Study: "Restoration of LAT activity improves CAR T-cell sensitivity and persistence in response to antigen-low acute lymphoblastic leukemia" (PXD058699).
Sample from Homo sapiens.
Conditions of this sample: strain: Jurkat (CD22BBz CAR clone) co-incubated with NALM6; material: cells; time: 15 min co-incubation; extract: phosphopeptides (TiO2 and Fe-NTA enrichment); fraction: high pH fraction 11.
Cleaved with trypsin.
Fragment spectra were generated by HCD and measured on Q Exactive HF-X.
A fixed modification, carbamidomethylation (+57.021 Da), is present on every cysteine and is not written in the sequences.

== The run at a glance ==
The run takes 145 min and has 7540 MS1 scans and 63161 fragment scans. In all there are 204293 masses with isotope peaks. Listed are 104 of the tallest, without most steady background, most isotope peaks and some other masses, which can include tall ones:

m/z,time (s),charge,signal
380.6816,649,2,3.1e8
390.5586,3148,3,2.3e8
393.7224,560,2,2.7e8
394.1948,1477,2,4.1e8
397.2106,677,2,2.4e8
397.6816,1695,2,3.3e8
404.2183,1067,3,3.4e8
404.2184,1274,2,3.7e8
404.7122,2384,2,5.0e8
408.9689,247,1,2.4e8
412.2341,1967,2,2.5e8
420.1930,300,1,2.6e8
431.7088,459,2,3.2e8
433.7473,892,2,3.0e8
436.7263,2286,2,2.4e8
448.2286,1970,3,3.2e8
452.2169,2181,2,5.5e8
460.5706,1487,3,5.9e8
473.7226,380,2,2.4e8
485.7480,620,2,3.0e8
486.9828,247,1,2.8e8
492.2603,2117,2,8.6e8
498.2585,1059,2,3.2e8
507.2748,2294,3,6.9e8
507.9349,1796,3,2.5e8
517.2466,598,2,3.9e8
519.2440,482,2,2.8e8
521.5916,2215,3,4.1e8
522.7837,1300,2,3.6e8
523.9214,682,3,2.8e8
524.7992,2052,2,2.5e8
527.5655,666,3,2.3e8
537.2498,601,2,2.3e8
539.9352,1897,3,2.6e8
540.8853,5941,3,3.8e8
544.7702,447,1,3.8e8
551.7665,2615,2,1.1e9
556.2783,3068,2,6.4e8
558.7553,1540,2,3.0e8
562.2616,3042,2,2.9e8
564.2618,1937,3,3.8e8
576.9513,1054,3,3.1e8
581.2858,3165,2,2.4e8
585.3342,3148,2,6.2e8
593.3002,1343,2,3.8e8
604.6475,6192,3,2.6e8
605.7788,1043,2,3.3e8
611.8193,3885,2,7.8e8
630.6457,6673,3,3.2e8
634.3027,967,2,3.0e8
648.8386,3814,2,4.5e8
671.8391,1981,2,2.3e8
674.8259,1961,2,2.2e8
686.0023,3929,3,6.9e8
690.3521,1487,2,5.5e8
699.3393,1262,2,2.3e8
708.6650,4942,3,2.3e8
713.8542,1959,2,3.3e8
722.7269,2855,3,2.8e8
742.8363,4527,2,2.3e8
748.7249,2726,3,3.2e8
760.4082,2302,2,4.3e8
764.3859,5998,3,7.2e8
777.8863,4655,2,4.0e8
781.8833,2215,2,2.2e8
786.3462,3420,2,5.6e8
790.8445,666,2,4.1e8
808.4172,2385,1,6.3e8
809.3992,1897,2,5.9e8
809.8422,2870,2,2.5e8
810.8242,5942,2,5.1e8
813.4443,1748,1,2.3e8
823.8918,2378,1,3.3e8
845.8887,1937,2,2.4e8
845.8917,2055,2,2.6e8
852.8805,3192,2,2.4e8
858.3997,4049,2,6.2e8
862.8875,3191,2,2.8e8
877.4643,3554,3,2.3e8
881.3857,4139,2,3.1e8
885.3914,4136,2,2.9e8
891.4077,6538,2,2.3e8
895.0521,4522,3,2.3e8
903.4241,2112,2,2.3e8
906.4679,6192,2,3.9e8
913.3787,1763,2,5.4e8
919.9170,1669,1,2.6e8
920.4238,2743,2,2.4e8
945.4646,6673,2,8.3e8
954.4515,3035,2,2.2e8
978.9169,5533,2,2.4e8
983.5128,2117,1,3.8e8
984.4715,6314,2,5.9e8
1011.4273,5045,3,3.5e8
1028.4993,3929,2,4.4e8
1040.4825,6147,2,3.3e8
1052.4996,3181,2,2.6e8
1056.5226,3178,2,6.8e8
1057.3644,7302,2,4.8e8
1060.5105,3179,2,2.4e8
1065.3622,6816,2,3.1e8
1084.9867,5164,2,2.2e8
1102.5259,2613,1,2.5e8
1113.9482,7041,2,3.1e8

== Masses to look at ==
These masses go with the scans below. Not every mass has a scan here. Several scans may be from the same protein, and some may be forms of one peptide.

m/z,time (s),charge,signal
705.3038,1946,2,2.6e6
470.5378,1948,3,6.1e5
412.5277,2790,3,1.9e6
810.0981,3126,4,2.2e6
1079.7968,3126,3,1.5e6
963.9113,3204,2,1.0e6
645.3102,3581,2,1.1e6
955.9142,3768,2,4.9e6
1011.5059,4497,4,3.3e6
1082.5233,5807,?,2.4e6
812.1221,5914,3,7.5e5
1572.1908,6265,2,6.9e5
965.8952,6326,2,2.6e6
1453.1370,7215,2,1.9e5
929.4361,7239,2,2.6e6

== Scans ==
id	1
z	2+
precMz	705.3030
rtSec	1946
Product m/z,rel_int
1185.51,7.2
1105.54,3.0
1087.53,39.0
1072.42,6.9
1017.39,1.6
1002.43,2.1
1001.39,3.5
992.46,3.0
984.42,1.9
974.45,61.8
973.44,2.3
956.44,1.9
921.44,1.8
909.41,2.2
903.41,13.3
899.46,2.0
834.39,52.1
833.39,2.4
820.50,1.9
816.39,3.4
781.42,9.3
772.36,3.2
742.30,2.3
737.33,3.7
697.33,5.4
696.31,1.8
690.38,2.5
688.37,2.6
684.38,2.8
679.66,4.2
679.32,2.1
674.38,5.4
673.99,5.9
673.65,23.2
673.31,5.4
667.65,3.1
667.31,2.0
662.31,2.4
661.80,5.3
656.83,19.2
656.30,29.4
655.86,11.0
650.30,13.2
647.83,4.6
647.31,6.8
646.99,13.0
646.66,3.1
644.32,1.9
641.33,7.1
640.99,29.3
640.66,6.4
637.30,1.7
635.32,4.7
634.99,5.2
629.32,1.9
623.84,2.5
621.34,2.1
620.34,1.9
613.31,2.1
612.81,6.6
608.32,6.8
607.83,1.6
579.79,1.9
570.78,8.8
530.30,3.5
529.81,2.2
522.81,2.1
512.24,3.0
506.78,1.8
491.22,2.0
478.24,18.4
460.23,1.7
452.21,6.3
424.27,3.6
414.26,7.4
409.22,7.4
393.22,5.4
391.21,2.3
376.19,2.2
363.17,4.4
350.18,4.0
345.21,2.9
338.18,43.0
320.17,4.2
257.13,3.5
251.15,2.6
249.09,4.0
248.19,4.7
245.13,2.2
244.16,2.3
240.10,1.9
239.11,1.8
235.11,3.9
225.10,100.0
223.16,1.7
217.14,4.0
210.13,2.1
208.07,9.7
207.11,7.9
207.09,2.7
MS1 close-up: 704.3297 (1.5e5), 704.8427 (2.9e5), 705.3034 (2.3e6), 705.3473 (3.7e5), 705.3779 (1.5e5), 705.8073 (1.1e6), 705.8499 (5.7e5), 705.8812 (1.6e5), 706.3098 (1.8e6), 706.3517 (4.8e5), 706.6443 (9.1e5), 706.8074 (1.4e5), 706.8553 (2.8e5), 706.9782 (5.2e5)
Peptide: SHIAS[+79.9663]PSPCPDR[+6.0201], probability 99%
Assignments: y3 +PDR[+6.0201] 393.22, y5 +PC 650.30, y6 +S 737.33, y7 +P 834.39, y8 +S[+79.9663] 1001.39, y9 +A 1072.42, y10 +I 1185.51, b2 +SH 225.10, b3 +I 338.18, b4 +A 409.22, b9 1017.39, y3-NH3 376.19, y8-H3PO4 903.41, y8-H3PO4(2+) 452.21, y9-H3PO4 974.45, y10-H3PO4 1087.53, b2-H2O 207.09, b3-H2O 320.17, b4-H2O 391.21, b5-H3PO4 478.24, b7-H2O 742.30, internal HI-CO 223.16, internal HI 251.15

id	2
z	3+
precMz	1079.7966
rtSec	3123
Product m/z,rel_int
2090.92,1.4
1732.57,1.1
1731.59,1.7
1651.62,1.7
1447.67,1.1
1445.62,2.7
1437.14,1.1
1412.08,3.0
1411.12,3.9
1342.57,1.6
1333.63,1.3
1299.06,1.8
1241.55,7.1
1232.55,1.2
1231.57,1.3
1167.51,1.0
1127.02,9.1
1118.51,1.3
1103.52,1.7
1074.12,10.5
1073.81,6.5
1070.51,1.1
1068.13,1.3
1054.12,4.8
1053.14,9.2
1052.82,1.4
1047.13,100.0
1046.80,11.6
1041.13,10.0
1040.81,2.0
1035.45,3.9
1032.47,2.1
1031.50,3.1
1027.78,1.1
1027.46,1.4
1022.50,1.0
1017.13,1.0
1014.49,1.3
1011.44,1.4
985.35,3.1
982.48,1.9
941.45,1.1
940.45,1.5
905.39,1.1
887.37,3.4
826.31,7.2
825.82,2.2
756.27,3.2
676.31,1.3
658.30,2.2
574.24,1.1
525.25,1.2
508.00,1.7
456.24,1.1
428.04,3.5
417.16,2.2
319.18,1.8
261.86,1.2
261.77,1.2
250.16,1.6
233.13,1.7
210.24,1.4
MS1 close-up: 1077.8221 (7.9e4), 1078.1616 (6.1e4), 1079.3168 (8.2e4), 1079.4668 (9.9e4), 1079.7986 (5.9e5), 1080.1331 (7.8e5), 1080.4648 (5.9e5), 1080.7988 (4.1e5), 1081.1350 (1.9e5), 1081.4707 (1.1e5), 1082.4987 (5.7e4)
Peptide: SR[+6.0201]S[+79.9663]HSDNDR[+6.0201]PNCSWNTQYSSAYYTSR[+6.0201], probability 85% / other, probability 15%
Assignments: y8 940.45, y9 +Y 1103.52, y10 +Q 1231.57, y17 2090.92, y18(2+) +R[+6.0201] 1127.02, y20(2+) +ND 1241.55, y21(2+) +D 1299.06, y22(2+) +S 1342.57, y23(2+) +H 1411.12, b2 +SR[+6.0201] 250.16, b3 +S[+79.9663] 417.16, b6 +HSD 756.27, b8 +ND 985.35, b9(2+) +R[+6.0201] 574.24, y18-NH3(2+) 1118.51, y20-H2O(2+) 1232.55, y24-H3PO4(2+) 1445.62, b2-NH3 233.13, b3-H3PO4 319.18, b4-H3PO4 456.24, b6-H3PO4 658.30, b8-H3PO4 887.37, b9-H3PO4(2+) 525.25, precursor-H3PO4(3+) 1047.13, precursor-NH3(3+) 1074.12

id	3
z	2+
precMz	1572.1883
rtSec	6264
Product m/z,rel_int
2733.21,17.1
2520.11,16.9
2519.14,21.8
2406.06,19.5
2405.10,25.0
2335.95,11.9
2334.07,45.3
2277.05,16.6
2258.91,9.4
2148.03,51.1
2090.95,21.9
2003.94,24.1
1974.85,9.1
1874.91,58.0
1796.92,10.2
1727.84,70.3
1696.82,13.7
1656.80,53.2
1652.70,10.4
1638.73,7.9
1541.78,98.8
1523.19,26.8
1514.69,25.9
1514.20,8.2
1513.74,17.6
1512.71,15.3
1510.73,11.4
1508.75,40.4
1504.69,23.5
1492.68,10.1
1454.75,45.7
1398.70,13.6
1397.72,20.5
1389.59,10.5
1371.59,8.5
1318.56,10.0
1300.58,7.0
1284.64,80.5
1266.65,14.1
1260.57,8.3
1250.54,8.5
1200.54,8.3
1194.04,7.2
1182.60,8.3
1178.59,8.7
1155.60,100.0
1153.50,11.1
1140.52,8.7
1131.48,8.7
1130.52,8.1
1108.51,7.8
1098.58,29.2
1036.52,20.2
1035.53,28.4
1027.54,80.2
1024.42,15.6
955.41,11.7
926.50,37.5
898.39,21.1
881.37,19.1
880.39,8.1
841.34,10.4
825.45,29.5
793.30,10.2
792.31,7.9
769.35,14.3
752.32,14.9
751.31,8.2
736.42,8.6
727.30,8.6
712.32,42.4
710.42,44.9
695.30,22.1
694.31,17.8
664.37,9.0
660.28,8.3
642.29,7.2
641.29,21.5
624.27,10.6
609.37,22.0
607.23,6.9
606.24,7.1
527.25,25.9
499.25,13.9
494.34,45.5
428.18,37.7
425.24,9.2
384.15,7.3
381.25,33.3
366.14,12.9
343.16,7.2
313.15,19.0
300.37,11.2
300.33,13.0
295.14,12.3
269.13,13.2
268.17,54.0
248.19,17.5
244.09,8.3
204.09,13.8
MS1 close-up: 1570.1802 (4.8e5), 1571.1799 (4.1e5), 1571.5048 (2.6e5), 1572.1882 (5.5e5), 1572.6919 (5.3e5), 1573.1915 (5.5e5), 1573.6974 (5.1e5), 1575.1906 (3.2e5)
Peptide: T[+79.9663]TQDVNAGEGSEFADSGIEGATTDTDLLSR[+6.0201], probability 50% / TT[+79.9663]QDVNAGEGSEFADSGIEGATTDTDLLSR[+6.0201], probability 45%
Same sequence; the site is what is uncertain.
Assignments under the best match: y2 +SR[+6.0201] 268.17, y3 +L 381.25, y4 +L 494.34, y5 +D 609.37, y6 +T 710.42, y7 +D 825.45, y8 +T 926.50, y9 +T 1027.54, y10 +A 1098.58, y11 +G 1155.60, y12 +E 1284.64, y13 +I 1397.72, y14 +G 1454.75, y15 +S 1541.78, y16 +D 1656.80, y17 +A 1727.84, y18 +F 1874.91, y19 +E 2003.94, y21 +GS 2148.03, y22 +E 2277.05, y23 +G 2334.07, y24 +A 2405.10, y25 +N 2519.14, y27 +DV 2733.21, y12-H2O 1266.65, y22-NH3(2+) 1130.52, y24-H2O(2+) 1194.04, b3-H3PO4 313.15, b4-H3PO4 428.18, b5-H3PO4 527.25, b6-H3PO4 641.29, b7-H3PO4 712.32, b8-H3PO4 769.35, b9-H3PO4 898.39, b10-H3PO4 955.41, b13-H3PO4 1318.56, b14-H3PO4 1389.59, b24-H3PO4 2335.95, precursor-H3PO4(2+) 1523.19, internal QD 244.09, internal QDV 343.16

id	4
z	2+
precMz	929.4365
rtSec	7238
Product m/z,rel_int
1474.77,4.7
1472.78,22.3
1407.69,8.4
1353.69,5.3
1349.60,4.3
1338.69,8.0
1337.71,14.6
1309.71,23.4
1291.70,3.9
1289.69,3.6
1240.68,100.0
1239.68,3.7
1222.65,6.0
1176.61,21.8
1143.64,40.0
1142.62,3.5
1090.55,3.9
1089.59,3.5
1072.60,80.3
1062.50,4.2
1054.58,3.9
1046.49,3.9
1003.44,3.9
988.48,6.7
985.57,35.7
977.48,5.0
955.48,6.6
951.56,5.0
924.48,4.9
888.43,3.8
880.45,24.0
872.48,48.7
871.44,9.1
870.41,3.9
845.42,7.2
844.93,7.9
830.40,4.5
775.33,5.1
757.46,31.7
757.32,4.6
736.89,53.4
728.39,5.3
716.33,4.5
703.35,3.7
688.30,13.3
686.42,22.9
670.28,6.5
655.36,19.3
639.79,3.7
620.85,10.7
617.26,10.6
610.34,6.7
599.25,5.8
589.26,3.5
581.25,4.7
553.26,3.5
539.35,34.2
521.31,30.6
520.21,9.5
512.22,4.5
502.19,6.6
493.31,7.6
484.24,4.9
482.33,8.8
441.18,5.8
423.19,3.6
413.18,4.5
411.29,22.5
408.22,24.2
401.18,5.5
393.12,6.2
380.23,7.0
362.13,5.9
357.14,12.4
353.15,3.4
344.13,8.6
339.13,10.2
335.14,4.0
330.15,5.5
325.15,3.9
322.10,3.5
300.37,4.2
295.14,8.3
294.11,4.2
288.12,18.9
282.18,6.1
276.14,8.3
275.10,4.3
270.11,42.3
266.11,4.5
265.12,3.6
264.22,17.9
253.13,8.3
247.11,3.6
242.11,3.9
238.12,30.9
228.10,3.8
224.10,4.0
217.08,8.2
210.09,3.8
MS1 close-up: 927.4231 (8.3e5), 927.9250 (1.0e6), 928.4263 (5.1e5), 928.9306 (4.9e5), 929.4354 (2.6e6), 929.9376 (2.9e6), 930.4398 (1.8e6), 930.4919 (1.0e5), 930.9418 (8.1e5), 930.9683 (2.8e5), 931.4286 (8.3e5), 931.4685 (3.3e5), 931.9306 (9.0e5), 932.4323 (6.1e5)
Peptide: ASEYS[+79.9663]PASLDAFGAFLK[+4.0251], probability 99%
Assignments: y2 +LK[+4.0251] 264.22, y3 +F 411.29, y4 +A 482.33, y5 +G 539.35, y6 +F 686.42, y7 +A 757.46, y8 +D 872.48, y9 +L 985.57, y10 +S 1072.60, y11 +A 1143.64, y12(2+) +P 620.85, y13 +S[+79.9663] 1407.69, b3 +ASE 288.12, y10-H2O 1054.58, y13-H3PO4 1309.71, y13-H3PO4(2+) 655.36, y14-H3PO4 1472.78, y14-H3PO4(2+) 736.89, y16-H3PO4(2+) 844.93, b3-H2O 270.11, b5-H3PO4 520.21, b6-H3PO4 617.26, b7-H3PO4 688.30, b8-H3PO4 775.33, b10-H3PO4 1003.44, b14-H3PO4 1349.60, precursor-H3PO4(2+) 880.45, internal SE 217.08, internal AFG 276.14

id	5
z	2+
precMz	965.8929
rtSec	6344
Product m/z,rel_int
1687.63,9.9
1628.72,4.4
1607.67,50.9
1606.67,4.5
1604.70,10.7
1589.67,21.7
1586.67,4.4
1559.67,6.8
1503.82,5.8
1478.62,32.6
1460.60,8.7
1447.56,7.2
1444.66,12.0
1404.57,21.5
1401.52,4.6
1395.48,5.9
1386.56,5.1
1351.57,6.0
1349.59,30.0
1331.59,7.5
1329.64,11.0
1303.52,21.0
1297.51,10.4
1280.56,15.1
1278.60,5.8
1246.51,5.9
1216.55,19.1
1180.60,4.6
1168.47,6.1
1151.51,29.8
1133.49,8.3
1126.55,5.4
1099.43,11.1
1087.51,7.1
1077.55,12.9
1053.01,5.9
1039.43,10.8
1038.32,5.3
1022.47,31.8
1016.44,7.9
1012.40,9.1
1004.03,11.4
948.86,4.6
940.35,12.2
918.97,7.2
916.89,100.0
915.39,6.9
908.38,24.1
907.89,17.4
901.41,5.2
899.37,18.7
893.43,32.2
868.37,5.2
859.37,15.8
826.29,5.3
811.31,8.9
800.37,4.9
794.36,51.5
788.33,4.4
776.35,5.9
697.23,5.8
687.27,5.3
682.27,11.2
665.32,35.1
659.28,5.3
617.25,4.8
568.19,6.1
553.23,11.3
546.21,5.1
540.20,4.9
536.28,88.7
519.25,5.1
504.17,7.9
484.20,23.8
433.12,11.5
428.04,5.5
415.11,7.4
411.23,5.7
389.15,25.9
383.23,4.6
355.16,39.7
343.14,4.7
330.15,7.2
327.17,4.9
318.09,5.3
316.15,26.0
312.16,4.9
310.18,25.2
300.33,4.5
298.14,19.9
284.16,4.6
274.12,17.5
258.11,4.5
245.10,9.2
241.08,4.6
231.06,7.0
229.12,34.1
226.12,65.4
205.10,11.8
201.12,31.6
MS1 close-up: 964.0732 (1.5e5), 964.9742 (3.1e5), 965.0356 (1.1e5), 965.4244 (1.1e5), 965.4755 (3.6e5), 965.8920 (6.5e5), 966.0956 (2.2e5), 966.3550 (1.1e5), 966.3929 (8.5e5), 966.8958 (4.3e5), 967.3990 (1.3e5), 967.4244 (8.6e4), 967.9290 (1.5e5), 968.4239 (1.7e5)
Peptide: VESLTGFSHEELDDS[+79.9663]W, probability 99%
Assignments: y1 +W 205.10, b2 +VE 229.12, b3 +S 316.15, b10 1087.51, b11 +E 1216.55, b12 +L 1329.64, b12(2+) 665.32, b13 +D 1444.66, y2-H3PO4 274.12, y3-H3PO4 389.15, y4-H3PO4 504.17, y5-H3PO4 617.25, y5-H2O 697.23, y8-H3PO4 1012.40, y9-H3PO4 1099.43, y10-H3PO4 1246.51, y11-H3PO4 1303.52, y12-H3PO4 1404.57, y14-H3PO4 1604.70, b3-H2O 298.14, b4-H2O 411.23, b15-H3PO4 1628.72, a2 201.12

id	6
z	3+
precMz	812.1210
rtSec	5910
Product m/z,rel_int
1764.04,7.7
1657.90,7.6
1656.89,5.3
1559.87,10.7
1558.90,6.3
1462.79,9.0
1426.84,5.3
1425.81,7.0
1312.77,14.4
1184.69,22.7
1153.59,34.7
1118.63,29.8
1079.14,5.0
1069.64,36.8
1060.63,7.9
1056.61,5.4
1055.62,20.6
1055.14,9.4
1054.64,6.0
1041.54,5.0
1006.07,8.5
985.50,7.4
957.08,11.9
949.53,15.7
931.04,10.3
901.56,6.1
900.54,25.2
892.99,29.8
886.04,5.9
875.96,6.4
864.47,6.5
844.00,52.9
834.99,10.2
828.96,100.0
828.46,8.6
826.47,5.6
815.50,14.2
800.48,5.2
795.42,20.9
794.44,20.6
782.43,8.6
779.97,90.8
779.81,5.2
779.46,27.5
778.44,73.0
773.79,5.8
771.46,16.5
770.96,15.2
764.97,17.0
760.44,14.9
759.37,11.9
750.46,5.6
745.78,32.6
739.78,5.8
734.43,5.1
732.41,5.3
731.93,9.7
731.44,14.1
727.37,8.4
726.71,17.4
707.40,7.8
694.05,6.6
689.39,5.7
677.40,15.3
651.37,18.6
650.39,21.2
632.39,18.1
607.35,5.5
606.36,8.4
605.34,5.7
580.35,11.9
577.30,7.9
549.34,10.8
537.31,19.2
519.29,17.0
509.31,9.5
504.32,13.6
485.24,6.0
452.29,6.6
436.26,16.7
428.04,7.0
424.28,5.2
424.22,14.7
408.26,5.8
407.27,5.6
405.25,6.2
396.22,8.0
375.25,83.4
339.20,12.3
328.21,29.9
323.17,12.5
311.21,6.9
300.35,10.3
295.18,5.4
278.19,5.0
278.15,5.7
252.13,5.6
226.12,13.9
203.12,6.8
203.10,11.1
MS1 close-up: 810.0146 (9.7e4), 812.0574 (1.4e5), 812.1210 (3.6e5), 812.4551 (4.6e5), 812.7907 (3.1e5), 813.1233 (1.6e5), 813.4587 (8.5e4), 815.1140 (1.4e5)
Peptide: TPPGALLGAPPPLVPAPR[+6.0201]PSS[+79.9663]PPR[+6.0201], probability 75% / TPPGALLGAPPPLVPAPR[+6.0201]PS[+79.9663]SPPR[+6.0201], probability 20%
Same sequence; the site is what is uncertain.
Assignments under the best match: y2 +PR[+6.0201] 278.19, y3 +P 375.25, y8 985.50, y10 +PA 1153.59, y10(2+) 577.30, y13 +PLV 1462.79, y14 +P 1559.87, y15 +P 1656.89, y15(2+) 828.96, y16(2+) +A 864.47, y17(2+) +G 892.99, y18(2+) +L 949.53, y19(2+) +L 1006.07, y22(2+) +PGA 1118.63, b5 424.22, b6 +L 537.31, b7 +L 650.39, b8 +G 707.40, b9 +A 778.44, y10-H3PO4 1055.62, y14-H3PO4(2+) 731.44, y15-H3PO4(2+) 779.97, y16-H3PO4(2+) 815.50, y17-H3PO4(2+) 844.00, y18-H3PO4(2+) 900.54, y19-H3PO4(2+) 957.08, y22-H3PO4(2+) 1069.64, b3-H2O 278.15, b6-H2O 519.29, b7-H2O 632.39, b8-H2O 689.39, b9-H2O 760.44, a5 396.22, a6 509.31, precursor-H3PO4(3+) 779.46, internal PGA 226.12, internal PPG 252.13, internal PPGA 323.17, internal PGAL 339.20, internal PPPL 405.25, internal PPLV 407.27, internal PPGAL 436.26, internal PGALL 452.29, internal PPPLV 504.32, internal PPGALL 549.34, y15 M+1 1657.90

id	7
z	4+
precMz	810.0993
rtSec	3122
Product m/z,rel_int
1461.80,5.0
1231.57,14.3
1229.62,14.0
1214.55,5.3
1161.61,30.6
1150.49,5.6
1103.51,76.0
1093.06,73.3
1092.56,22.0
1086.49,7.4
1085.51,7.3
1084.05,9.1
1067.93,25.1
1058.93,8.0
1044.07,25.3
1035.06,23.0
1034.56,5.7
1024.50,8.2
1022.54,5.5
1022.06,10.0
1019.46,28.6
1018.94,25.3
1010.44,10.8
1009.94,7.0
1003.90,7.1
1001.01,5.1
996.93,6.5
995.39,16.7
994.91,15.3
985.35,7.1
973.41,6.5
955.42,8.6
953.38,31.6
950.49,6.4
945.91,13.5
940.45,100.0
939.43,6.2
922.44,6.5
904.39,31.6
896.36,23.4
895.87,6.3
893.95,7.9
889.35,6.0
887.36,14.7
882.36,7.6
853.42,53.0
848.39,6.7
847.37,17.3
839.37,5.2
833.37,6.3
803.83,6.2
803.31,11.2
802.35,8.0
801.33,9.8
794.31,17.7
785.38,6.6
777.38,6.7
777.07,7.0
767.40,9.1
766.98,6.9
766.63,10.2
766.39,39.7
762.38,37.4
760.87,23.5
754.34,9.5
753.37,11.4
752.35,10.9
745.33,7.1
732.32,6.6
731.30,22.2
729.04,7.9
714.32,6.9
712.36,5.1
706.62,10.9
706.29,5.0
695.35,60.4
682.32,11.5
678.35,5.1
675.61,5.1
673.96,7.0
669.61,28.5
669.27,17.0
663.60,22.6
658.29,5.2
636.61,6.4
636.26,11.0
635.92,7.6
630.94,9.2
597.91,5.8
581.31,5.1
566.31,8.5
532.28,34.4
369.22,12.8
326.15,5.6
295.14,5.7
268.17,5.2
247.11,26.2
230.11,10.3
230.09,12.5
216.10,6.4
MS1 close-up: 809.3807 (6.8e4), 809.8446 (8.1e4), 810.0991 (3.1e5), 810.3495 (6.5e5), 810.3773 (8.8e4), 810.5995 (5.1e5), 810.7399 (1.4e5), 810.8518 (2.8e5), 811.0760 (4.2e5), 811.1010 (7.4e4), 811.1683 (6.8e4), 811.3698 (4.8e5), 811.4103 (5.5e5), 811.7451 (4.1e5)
Peptide: SR[+6.0201]S[+79.9663]HSDNDR[+6.0201]PNCSWNTQYSSAYYTSR[+6.0201], probability 50% / S[+79.9663]R[+6.0201]SHSDNDR[+6.0201]PNCSWNTQYSSAYYTSR[+6.0201], probability 25% / SR[+6.0201]SHS[+79.9663]DNDR[+6.0201]PNCSWNTQYSSAYYTSR[+6.0201], probability 25%
Same sequence; the site is what is uncertain.
Assignments under the best match: y2 +SR[+6.0201] 268.17, y3 +T 369.22, y4 +Y 532.28, y5 +Y 695.35, y6 +A 766.39, y7 +S 853.42, y8 +S 940.45, y9 +Y 1103.51, y10 +Q 1231.57, b8 985.35, b13(2+) 803.31, b14(2+) +W 896.36, b14(3+) 597.91, b15(2+) +N 953.38, b15(3+) 635.92, b16(2+) +T 1003.90, b16(3+) 669.61, b17(2+) +Q 1067.93, y8-H2O 922.44, y9-H2O 1085.51, y9-NH3 1086.49, y10-NH3 1214.55, b13-H3PO4(2+) 754.34, b13-H2O(2+) 794.31, b14-H3PO4(2+) 847.37, b15-H3PO4(2+) 904.39, b16-H2O(2+) 994.91, b16-NH3(2+) 995.39, b17-H3PO4(2+) 1018.94, b17-H2O(2+) 1058.93, internal NT 216.10, internal TQ 230.11, b15(3+) M+1 636.26

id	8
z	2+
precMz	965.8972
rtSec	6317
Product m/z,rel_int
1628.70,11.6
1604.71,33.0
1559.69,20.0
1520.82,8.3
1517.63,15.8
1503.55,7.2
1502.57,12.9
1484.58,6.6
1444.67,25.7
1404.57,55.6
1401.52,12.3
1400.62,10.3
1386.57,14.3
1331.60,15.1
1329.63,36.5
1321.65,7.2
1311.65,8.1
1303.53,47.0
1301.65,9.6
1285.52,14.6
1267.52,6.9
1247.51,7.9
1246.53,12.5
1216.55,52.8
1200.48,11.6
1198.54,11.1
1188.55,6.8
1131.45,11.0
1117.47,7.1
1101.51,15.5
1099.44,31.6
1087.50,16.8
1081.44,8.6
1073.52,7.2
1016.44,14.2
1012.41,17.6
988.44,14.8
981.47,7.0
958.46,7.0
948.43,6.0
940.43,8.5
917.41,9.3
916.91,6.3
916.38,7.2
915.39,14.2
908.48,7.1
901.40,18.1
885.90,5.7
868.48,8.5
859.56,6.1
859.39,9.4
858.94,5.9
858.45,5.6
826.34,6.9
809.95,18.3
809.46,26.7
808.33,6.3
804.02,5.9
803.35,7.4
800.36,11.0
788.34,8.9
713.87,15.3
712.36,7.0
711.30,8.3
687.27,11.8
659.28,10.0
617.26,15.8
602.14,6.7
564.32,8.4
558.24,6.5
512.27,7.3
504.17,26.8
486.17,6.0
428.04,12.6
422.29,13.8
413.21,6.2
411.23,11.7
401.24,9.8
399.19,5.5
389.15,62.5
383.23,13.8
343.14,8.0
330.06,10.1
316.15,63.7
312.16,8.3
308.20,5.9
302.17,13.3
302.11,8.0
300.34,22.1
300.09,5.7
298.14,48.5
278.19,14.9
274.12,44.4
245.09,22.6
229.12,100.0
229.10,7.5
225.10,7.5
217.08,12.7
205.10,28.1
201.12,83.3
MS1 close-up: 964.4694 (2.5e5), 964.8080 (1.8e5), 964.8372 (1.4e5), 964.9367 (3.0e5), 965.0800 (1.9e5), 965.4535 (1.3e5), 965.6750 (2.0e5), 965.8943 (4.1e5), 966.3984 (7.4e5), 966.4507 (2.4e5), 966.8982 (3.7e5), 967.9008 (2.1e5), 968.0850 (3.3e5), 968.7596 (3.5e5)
The same precursor as scan 5 and at about the same time. Shared peaks include scan 5's b2, b3, b10, b11, b12, b13 and y1.
Peptide: VESLTGFSHEELDDS[+79.9663]W, probability 99%
Assignments: y1 +W 205.10, y4 +DDS[+79.9663] 602.14, y11 1401.52, y12 +T 1502.57, y13(2+) +L 808.33, b2 +VE 229.12, b3 +S 316.15, b9 958.46, b10 +E 1087.50, b11 +E 1216.55, b12 +L 1329.63, b13 +D 1444.67, b14 +D 1559.69, y2-H3PO4 274.12, y3-H3PO4 389.15, y4-H3PO4 504.17, y5-H3PO4 617.26, y8-H3PO4 1012.41, y9-H3PO4 1099.44, y11-H3PO4 1303.53, y12-H3PO4 1404.57, y13-H3PO4 1517.63, y14-H3PO4 1604.71, b3-H2O 298.14, b4-H2O 411.23, b5-H2O 512.27, b9-H2O 940.43, b11-H2O 1198.54, b15-H3PO4 1628.70, a2 201.12, a11 1188.55, a12 1301.65, precursor-H3PO4(2+) 916.91, internal ES 217.08, internal SH 225.10, internal SLT 302.17

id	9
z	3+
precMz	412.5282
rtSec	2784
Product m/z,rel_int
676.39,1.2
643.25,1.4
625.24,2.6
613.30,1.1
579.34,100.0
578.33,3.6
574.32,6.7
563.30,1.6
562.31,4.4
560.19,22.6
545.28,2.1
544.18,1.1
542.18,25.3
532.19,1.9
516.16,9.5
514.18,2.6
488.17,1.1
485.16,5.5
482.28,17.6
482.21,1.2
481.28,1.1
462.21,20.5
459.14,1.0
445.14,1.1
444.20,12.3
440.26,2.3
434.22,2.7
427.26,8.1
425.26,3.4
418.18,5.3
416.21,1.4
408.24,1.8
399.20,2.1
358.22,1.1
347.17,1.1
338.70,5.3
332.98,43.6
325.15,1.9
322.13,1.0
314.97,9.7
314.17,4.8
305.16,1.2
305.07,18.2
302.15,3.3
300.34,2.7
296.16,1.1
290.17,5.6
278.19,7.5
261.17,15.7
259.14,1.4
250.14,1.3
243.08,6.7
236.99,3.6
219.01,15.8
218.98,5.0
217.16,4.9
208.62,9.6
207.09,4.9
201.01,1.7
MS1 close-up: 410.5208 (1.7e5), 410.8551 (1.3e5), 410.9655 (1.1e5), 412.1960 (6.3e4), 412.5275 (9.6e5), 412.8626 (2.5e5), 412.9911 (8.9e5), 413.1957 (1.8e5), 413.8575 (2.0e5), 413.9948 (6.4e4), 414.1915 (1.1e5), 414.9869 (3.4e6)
Peptide: not identified

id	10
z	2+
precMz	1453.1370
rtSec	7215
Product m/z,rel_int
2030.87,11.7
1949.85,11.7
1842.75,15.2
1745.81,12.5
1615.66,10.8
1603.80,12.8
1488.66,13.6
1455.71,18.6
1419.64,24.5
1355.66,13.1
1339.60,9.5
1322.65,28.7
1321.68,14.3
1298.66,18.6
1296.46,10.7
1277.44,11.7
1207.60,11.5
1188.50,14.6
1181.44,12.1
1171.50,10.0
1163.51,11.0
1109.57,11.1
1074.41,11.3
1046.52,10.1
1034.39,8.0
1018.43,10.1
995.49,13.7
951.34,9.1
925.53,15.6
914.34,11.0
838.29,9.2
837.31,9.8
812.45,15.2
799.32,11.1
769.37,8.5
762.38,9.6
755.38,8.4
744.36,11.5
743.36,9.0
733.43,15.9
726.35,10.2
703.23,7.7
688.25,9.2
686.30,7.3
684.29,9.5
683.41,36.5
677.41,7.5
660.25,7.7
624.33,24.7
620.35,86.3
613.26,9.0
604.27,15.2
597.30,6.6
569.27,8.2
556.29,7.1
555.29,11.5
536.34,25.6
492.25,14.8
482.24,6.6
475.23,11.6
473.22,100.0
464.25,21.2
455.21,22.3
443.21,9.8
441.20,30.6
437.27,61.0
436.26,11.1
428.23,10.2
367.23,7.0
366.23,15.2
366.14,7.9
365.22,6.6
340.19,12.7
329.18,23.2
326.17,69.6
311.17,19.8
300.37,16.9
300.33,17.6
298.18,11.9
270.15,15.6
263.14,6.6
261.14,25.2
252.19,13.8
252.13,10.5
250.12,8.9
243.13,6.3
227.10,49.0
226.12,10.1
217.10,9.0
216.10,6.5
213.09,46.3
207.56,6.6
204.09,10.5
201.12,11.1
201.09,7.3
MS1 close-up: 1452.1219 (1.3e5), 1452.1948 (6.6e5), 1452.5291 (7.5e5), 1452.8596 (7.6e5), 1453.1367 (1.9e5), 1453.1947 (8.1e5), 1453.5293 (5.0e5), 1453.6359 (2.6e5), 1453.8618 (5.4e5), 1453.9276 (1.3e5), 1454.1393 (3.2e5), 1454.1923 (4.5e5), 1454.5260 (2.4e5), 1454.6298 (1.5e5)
Peptide: ITNYPTAWVEGSS[+79.9663]PDS[+79.9663]DLEFVANTK[+4.0251], probability 95% / ITNYPTAWVEGS[+79.9663]SPDS[+79.9663]DLEFVANTK[+4.0251], probability 5%
Same sequence; the site is what is uncertain.
Assignments under the best match: y2 +TK[+4.0251] 252.19, y3 +N 366.23, y4 +A 437.27, y5 +V 536.34, y6 +F 683.41, y7 +E 812.45, y8 +L 925.53, y12 1419.64, b3 +ITN 329.18, b4 +Y 492.25, b9 1046.52, y10-H3PO4 1109.57, y12-H3PO4 1321.68, y13-H3PO4 1488.66, b3-H2O 311.17, b4-NH3 475.23, b7-NH3 744.36, a4 464.25, internal PTA-H2O 252.13, internal PTA 270.15, internal PTAWV 555.29

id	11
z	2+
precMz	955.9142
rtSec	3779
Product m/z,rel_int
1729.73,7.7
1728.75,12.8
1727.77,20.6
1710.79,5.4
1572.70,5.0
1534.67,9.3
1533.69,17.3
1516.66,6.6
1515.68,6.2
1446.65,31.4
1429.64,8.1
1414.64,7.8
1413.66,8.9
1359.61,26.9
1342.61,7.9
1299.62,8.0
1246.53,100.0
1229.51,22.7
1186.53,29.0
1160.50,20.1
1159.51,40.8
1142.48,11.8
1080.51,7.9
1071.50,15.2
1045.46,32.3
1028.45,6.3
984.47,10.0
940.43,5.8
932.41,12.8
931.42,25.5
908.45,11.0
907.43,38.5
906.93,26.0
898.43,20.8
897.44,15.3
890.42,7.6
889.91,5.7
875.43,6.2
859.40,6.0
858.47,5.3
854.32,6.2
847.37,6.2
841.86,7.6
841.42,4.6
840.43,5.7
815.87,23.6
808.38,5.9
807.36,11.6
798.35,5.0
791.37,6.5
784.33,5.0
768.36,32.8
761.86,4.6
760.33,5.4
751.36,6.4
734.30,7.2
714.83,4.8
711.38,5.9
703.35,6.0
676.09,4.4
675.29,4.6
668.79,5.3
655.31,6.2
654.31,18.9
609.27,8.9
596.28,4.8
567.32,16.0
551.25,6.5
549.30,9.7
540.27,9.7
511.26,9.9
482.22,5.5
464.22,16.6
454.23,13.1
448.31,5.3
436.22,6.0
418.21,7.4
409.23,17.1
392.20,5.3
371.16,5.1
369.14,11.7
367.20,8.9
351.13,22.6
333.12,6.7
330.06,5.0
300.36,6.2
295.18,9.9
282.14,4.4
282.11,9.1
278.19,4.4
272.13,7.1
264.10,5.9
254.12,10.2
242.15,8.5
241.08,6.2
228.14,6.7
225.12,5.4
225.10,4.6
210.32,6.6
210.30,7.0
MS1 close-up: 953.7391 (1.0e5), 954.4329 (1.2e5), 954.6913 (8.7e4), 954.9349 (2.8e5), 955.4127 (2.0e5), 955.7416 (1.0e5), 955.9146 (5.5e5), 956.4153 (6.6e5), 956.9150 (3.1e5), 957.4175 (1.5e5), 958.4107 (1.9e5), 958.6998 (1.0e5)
Peptide: IS[+79.9663]PSSLSNNYNNMNNR[+6.0201], probability 99%
Assignments: y2 +NR[+6.0201] 295.18, y3 +N 409.23, y4 +M 540.27, y5 +N 654.31, y6 +N 768.36, y7 +Y 931.42, y8 +N 1045.46, y9 +N 1159.51, y10 +S 1246.53, y11 +L 1359.61, y12 +S 1446.65, y13 +S 1533.69, y14(2+) +P 815.87, y3-NH3 392.20, y8-NH3 1028.45, y9-NH3 1142.48, y10-NH3 1229.51, y11-NH3 1342.61, y12-NH3 1429.64, y12-H2O(2+) 714.83, y13-H2O 1515.68, y13-NH3 1516.66, y14-NH3(2+) 807.36, b4-H3PO4 367.20, b5-H3PO4 454.23, b6-H3PO4 567.32, b7-H2O 734.30, precursor-H3PO4(2+) 906.93, internal PSS-H2O 254.12, internal PSS 272.13, precursor-H3PO4(2+) M+1 907.43

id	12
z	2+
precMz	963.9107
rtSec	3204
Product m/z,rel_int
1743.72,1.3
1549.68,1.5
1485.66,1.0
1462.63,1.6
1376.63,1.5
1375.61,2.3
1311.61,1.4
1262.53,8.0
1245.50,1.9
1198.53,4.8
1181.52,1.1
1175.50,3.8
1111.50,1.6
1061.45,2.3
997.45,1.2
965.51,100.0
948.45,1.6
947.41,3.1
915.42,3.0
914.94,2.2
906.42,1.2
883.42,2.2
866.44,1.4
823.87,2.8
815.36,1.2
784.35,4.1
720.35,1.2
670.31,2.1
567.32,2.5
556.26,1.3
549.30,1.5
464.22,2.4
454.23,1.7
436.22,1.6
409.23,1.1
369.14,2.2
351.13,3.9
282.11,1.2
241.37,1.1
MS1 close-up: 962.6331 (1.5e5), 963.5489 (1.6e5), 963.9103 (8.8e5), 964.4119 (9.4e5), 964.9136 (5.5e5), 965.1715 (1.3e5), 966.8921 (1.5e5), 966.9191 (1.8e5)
Against scan 11, the neutral mass is about 15.99 Da heavier. The peaks in common include that scan's y3. Moved by the same mass: scan 11's y4 to 556.26, y5 to 670.31, y6 to 784.35, y7 to 947.41, y8 to 1061.45.
Peptide: IS[+79.9663]PSSLSNNYNNM[+15.9949]NNR[+6.0201], probability 99%
Assignments: y3 +NNR[+6.0201] 409.23, y4 +M[+15.9949] 556.26, y5 +N 670.31, y6 +N 784.35, y7 +Y 947.41, y8 +N 1061.45, y9 +N 1175.50, y10 +S 1262.53, y11 +L 1375.61, y12 +S 1462.63, y13 +S 1549.68, y14(2+) +P 823.87, y6-CH4SO 720.35, y7-CH4SO 883.42, y8-CH4SO 997.45, y9-CH4SO 1111.50, y10-CH4SO 1198.53, y10-NH3 1245.50, y11-CH4SO 1311.61, y14-NH3(2+) 815.36, b5-H3PO4 454.23, b6-H3PO4 567.32, precursor-H3PO4(2+) 914.94

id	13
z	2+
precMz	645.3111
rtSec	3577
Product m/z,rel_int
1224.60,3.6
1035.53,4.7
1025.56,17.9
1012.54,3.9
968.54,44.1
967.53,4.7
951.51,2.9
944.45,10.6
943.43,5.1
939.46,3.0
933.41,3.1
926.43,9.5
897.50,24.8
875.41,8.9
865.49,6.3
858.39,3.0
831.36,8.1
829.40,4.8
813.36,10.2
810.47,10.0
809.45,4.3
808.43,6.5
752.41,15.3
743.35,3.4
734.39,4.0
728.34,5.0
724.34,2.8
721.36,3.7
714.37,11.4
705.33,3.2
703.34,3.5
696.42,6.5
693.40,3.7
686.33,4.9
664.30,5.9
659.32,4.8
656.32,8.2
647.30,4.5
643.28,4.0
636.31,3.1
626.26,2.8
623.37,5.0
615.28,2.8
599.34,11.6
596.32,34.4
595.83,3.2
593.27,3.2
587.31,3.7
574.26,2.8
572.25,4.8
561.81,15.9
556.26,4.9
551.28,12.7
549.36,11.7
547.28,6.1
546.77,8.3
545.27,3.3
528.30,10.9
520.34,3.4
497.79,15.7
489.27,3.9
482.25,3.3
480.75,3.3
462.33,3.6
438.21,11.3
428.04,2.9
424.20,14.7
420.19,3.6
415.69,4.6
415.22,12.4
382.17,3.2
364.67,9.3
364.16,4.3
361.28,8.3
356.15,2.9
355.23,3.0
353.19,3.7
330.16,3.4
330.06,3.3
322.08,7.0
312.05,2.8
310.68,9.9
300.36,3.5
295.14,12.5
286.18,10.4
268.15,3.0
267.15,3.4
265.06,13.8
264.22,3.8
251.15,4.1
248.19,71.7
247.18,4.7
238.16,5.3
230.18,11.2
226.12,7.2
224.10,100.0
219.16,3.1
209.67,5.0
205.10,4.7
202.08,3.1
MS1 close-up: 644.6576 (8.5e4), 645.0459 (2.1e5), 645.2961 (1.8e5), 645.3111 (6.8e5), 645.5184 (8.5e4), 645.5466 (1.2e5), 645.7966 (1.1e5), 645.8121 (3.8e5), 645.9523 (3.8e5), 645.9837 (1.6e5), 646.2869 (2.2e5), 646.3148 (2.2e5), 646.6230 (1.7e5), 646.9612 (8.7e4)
Peptide: S[+79.9663]PGASNFSTLPK[+4.0251], probability 99%
Assignments: y2 +PK[+4.0251] 248.19, y3 +L 361.28, y4 +T 462.33, y5 +S 549.36, y7 +NF 810.47, y8 +S 897.50, y9 +A 968.54, y10 +G 1025.56, y11(2+) +P 561.81, b2 +S[+79.9663]P 265.06, b3 +G 322.08, y2-H2O 230.18, y9-NH3 951.51, b3-H3PO4 224.10, b4-H3PO4 295.14, b5-H3PO4 382.17, b7-H3PO4 643.28, b9-H3PO4 831.36, b10-H3PO4 944.45, precursor-H3PO4(2+) 596.32, precursor-H2O(2+) 636.31, internal SN 202.08, internal PGA 226.12, internal ASNF 420.19, internal PGASNF 574.26

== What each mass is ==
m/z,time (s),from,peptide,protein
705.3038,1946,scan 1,SHIAS[+79.9663]PSPCPDR[+6.0201],OFD1
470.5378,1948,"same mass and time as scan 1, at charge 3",SHIAS[+79.9663]PSPCPDR[+6.0201],OFD1
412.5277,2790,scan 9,not assigned,-
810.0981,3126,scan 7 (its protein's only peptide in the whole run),SR[+6.0201]S[+79.9663]HSDNDR[+6.0201]PNCSWNTQYSSAYYTSR[+6.0201] (site uncertain),SRSF10 (rests on one peptide)
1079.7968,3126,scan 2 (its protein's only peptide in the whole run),SR[+6.0201]S[+79.9663]HSDNDR[+6.0201]PNCSWNTQYSSAYYTSR[+6.0201],SRSF10 (rests on one peptide)
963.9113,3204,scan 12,IS[+79.9663]PSSLSNNYNNM[+15.9949]NNR[+6.0201],USP15
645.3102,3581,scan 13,S[+79.9663]PGASNFSTLPK[+4.0251],USP15
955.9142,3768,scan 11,IS[+79.9663]PSSLSNNYNNMNNR[+6.0201],USP15
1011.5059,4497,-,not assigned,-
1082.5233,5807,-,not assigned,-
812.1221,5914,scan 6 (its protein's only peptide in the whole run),TPPGALLGAPPPLVPAPR[+6.0201]PSS[+79.9663]PPR[+6.0201] (site uncertain),FBRS (rests on one peptide)
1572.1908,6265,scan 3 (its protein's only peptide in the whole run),T[+79.9663]TQDVNAGEGSEFADSGIEGATTDTDLLSR[+6.0201] (site uncertain),TIAM1 (rests on one peptide)
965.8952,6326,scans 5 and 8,VESLTGFSHEELDDS[+79.9663]W,OFD1
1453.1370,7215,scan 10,ITNYPTAWVEGSS[+79.9663]PDS[+79.9663]DLEFVANTK[+4.0251] (site uncertain),OFD1
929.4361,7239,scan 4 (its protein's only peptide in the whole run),ASEYS[+79.9663]PASLDAFGAFLK[+4.0251],ZKSCAN1 (rests on one peptide)

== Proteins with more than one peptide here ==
- Scans 1, 5, 8 and 10: 3 peptides of Centriole and centriolar satellite protein OFD1 (OFD1, O75665). These scans cover residues 608-632, 758-769 and 997-1012 of its 1012 residues.
- Scans 11, 12 and 13: 2 peptides of Ubiquitin carboxyl-terminal hydrolase 15 (USP15, Q9Y4E8). These scans cover residues 229-256 of its 981 residues.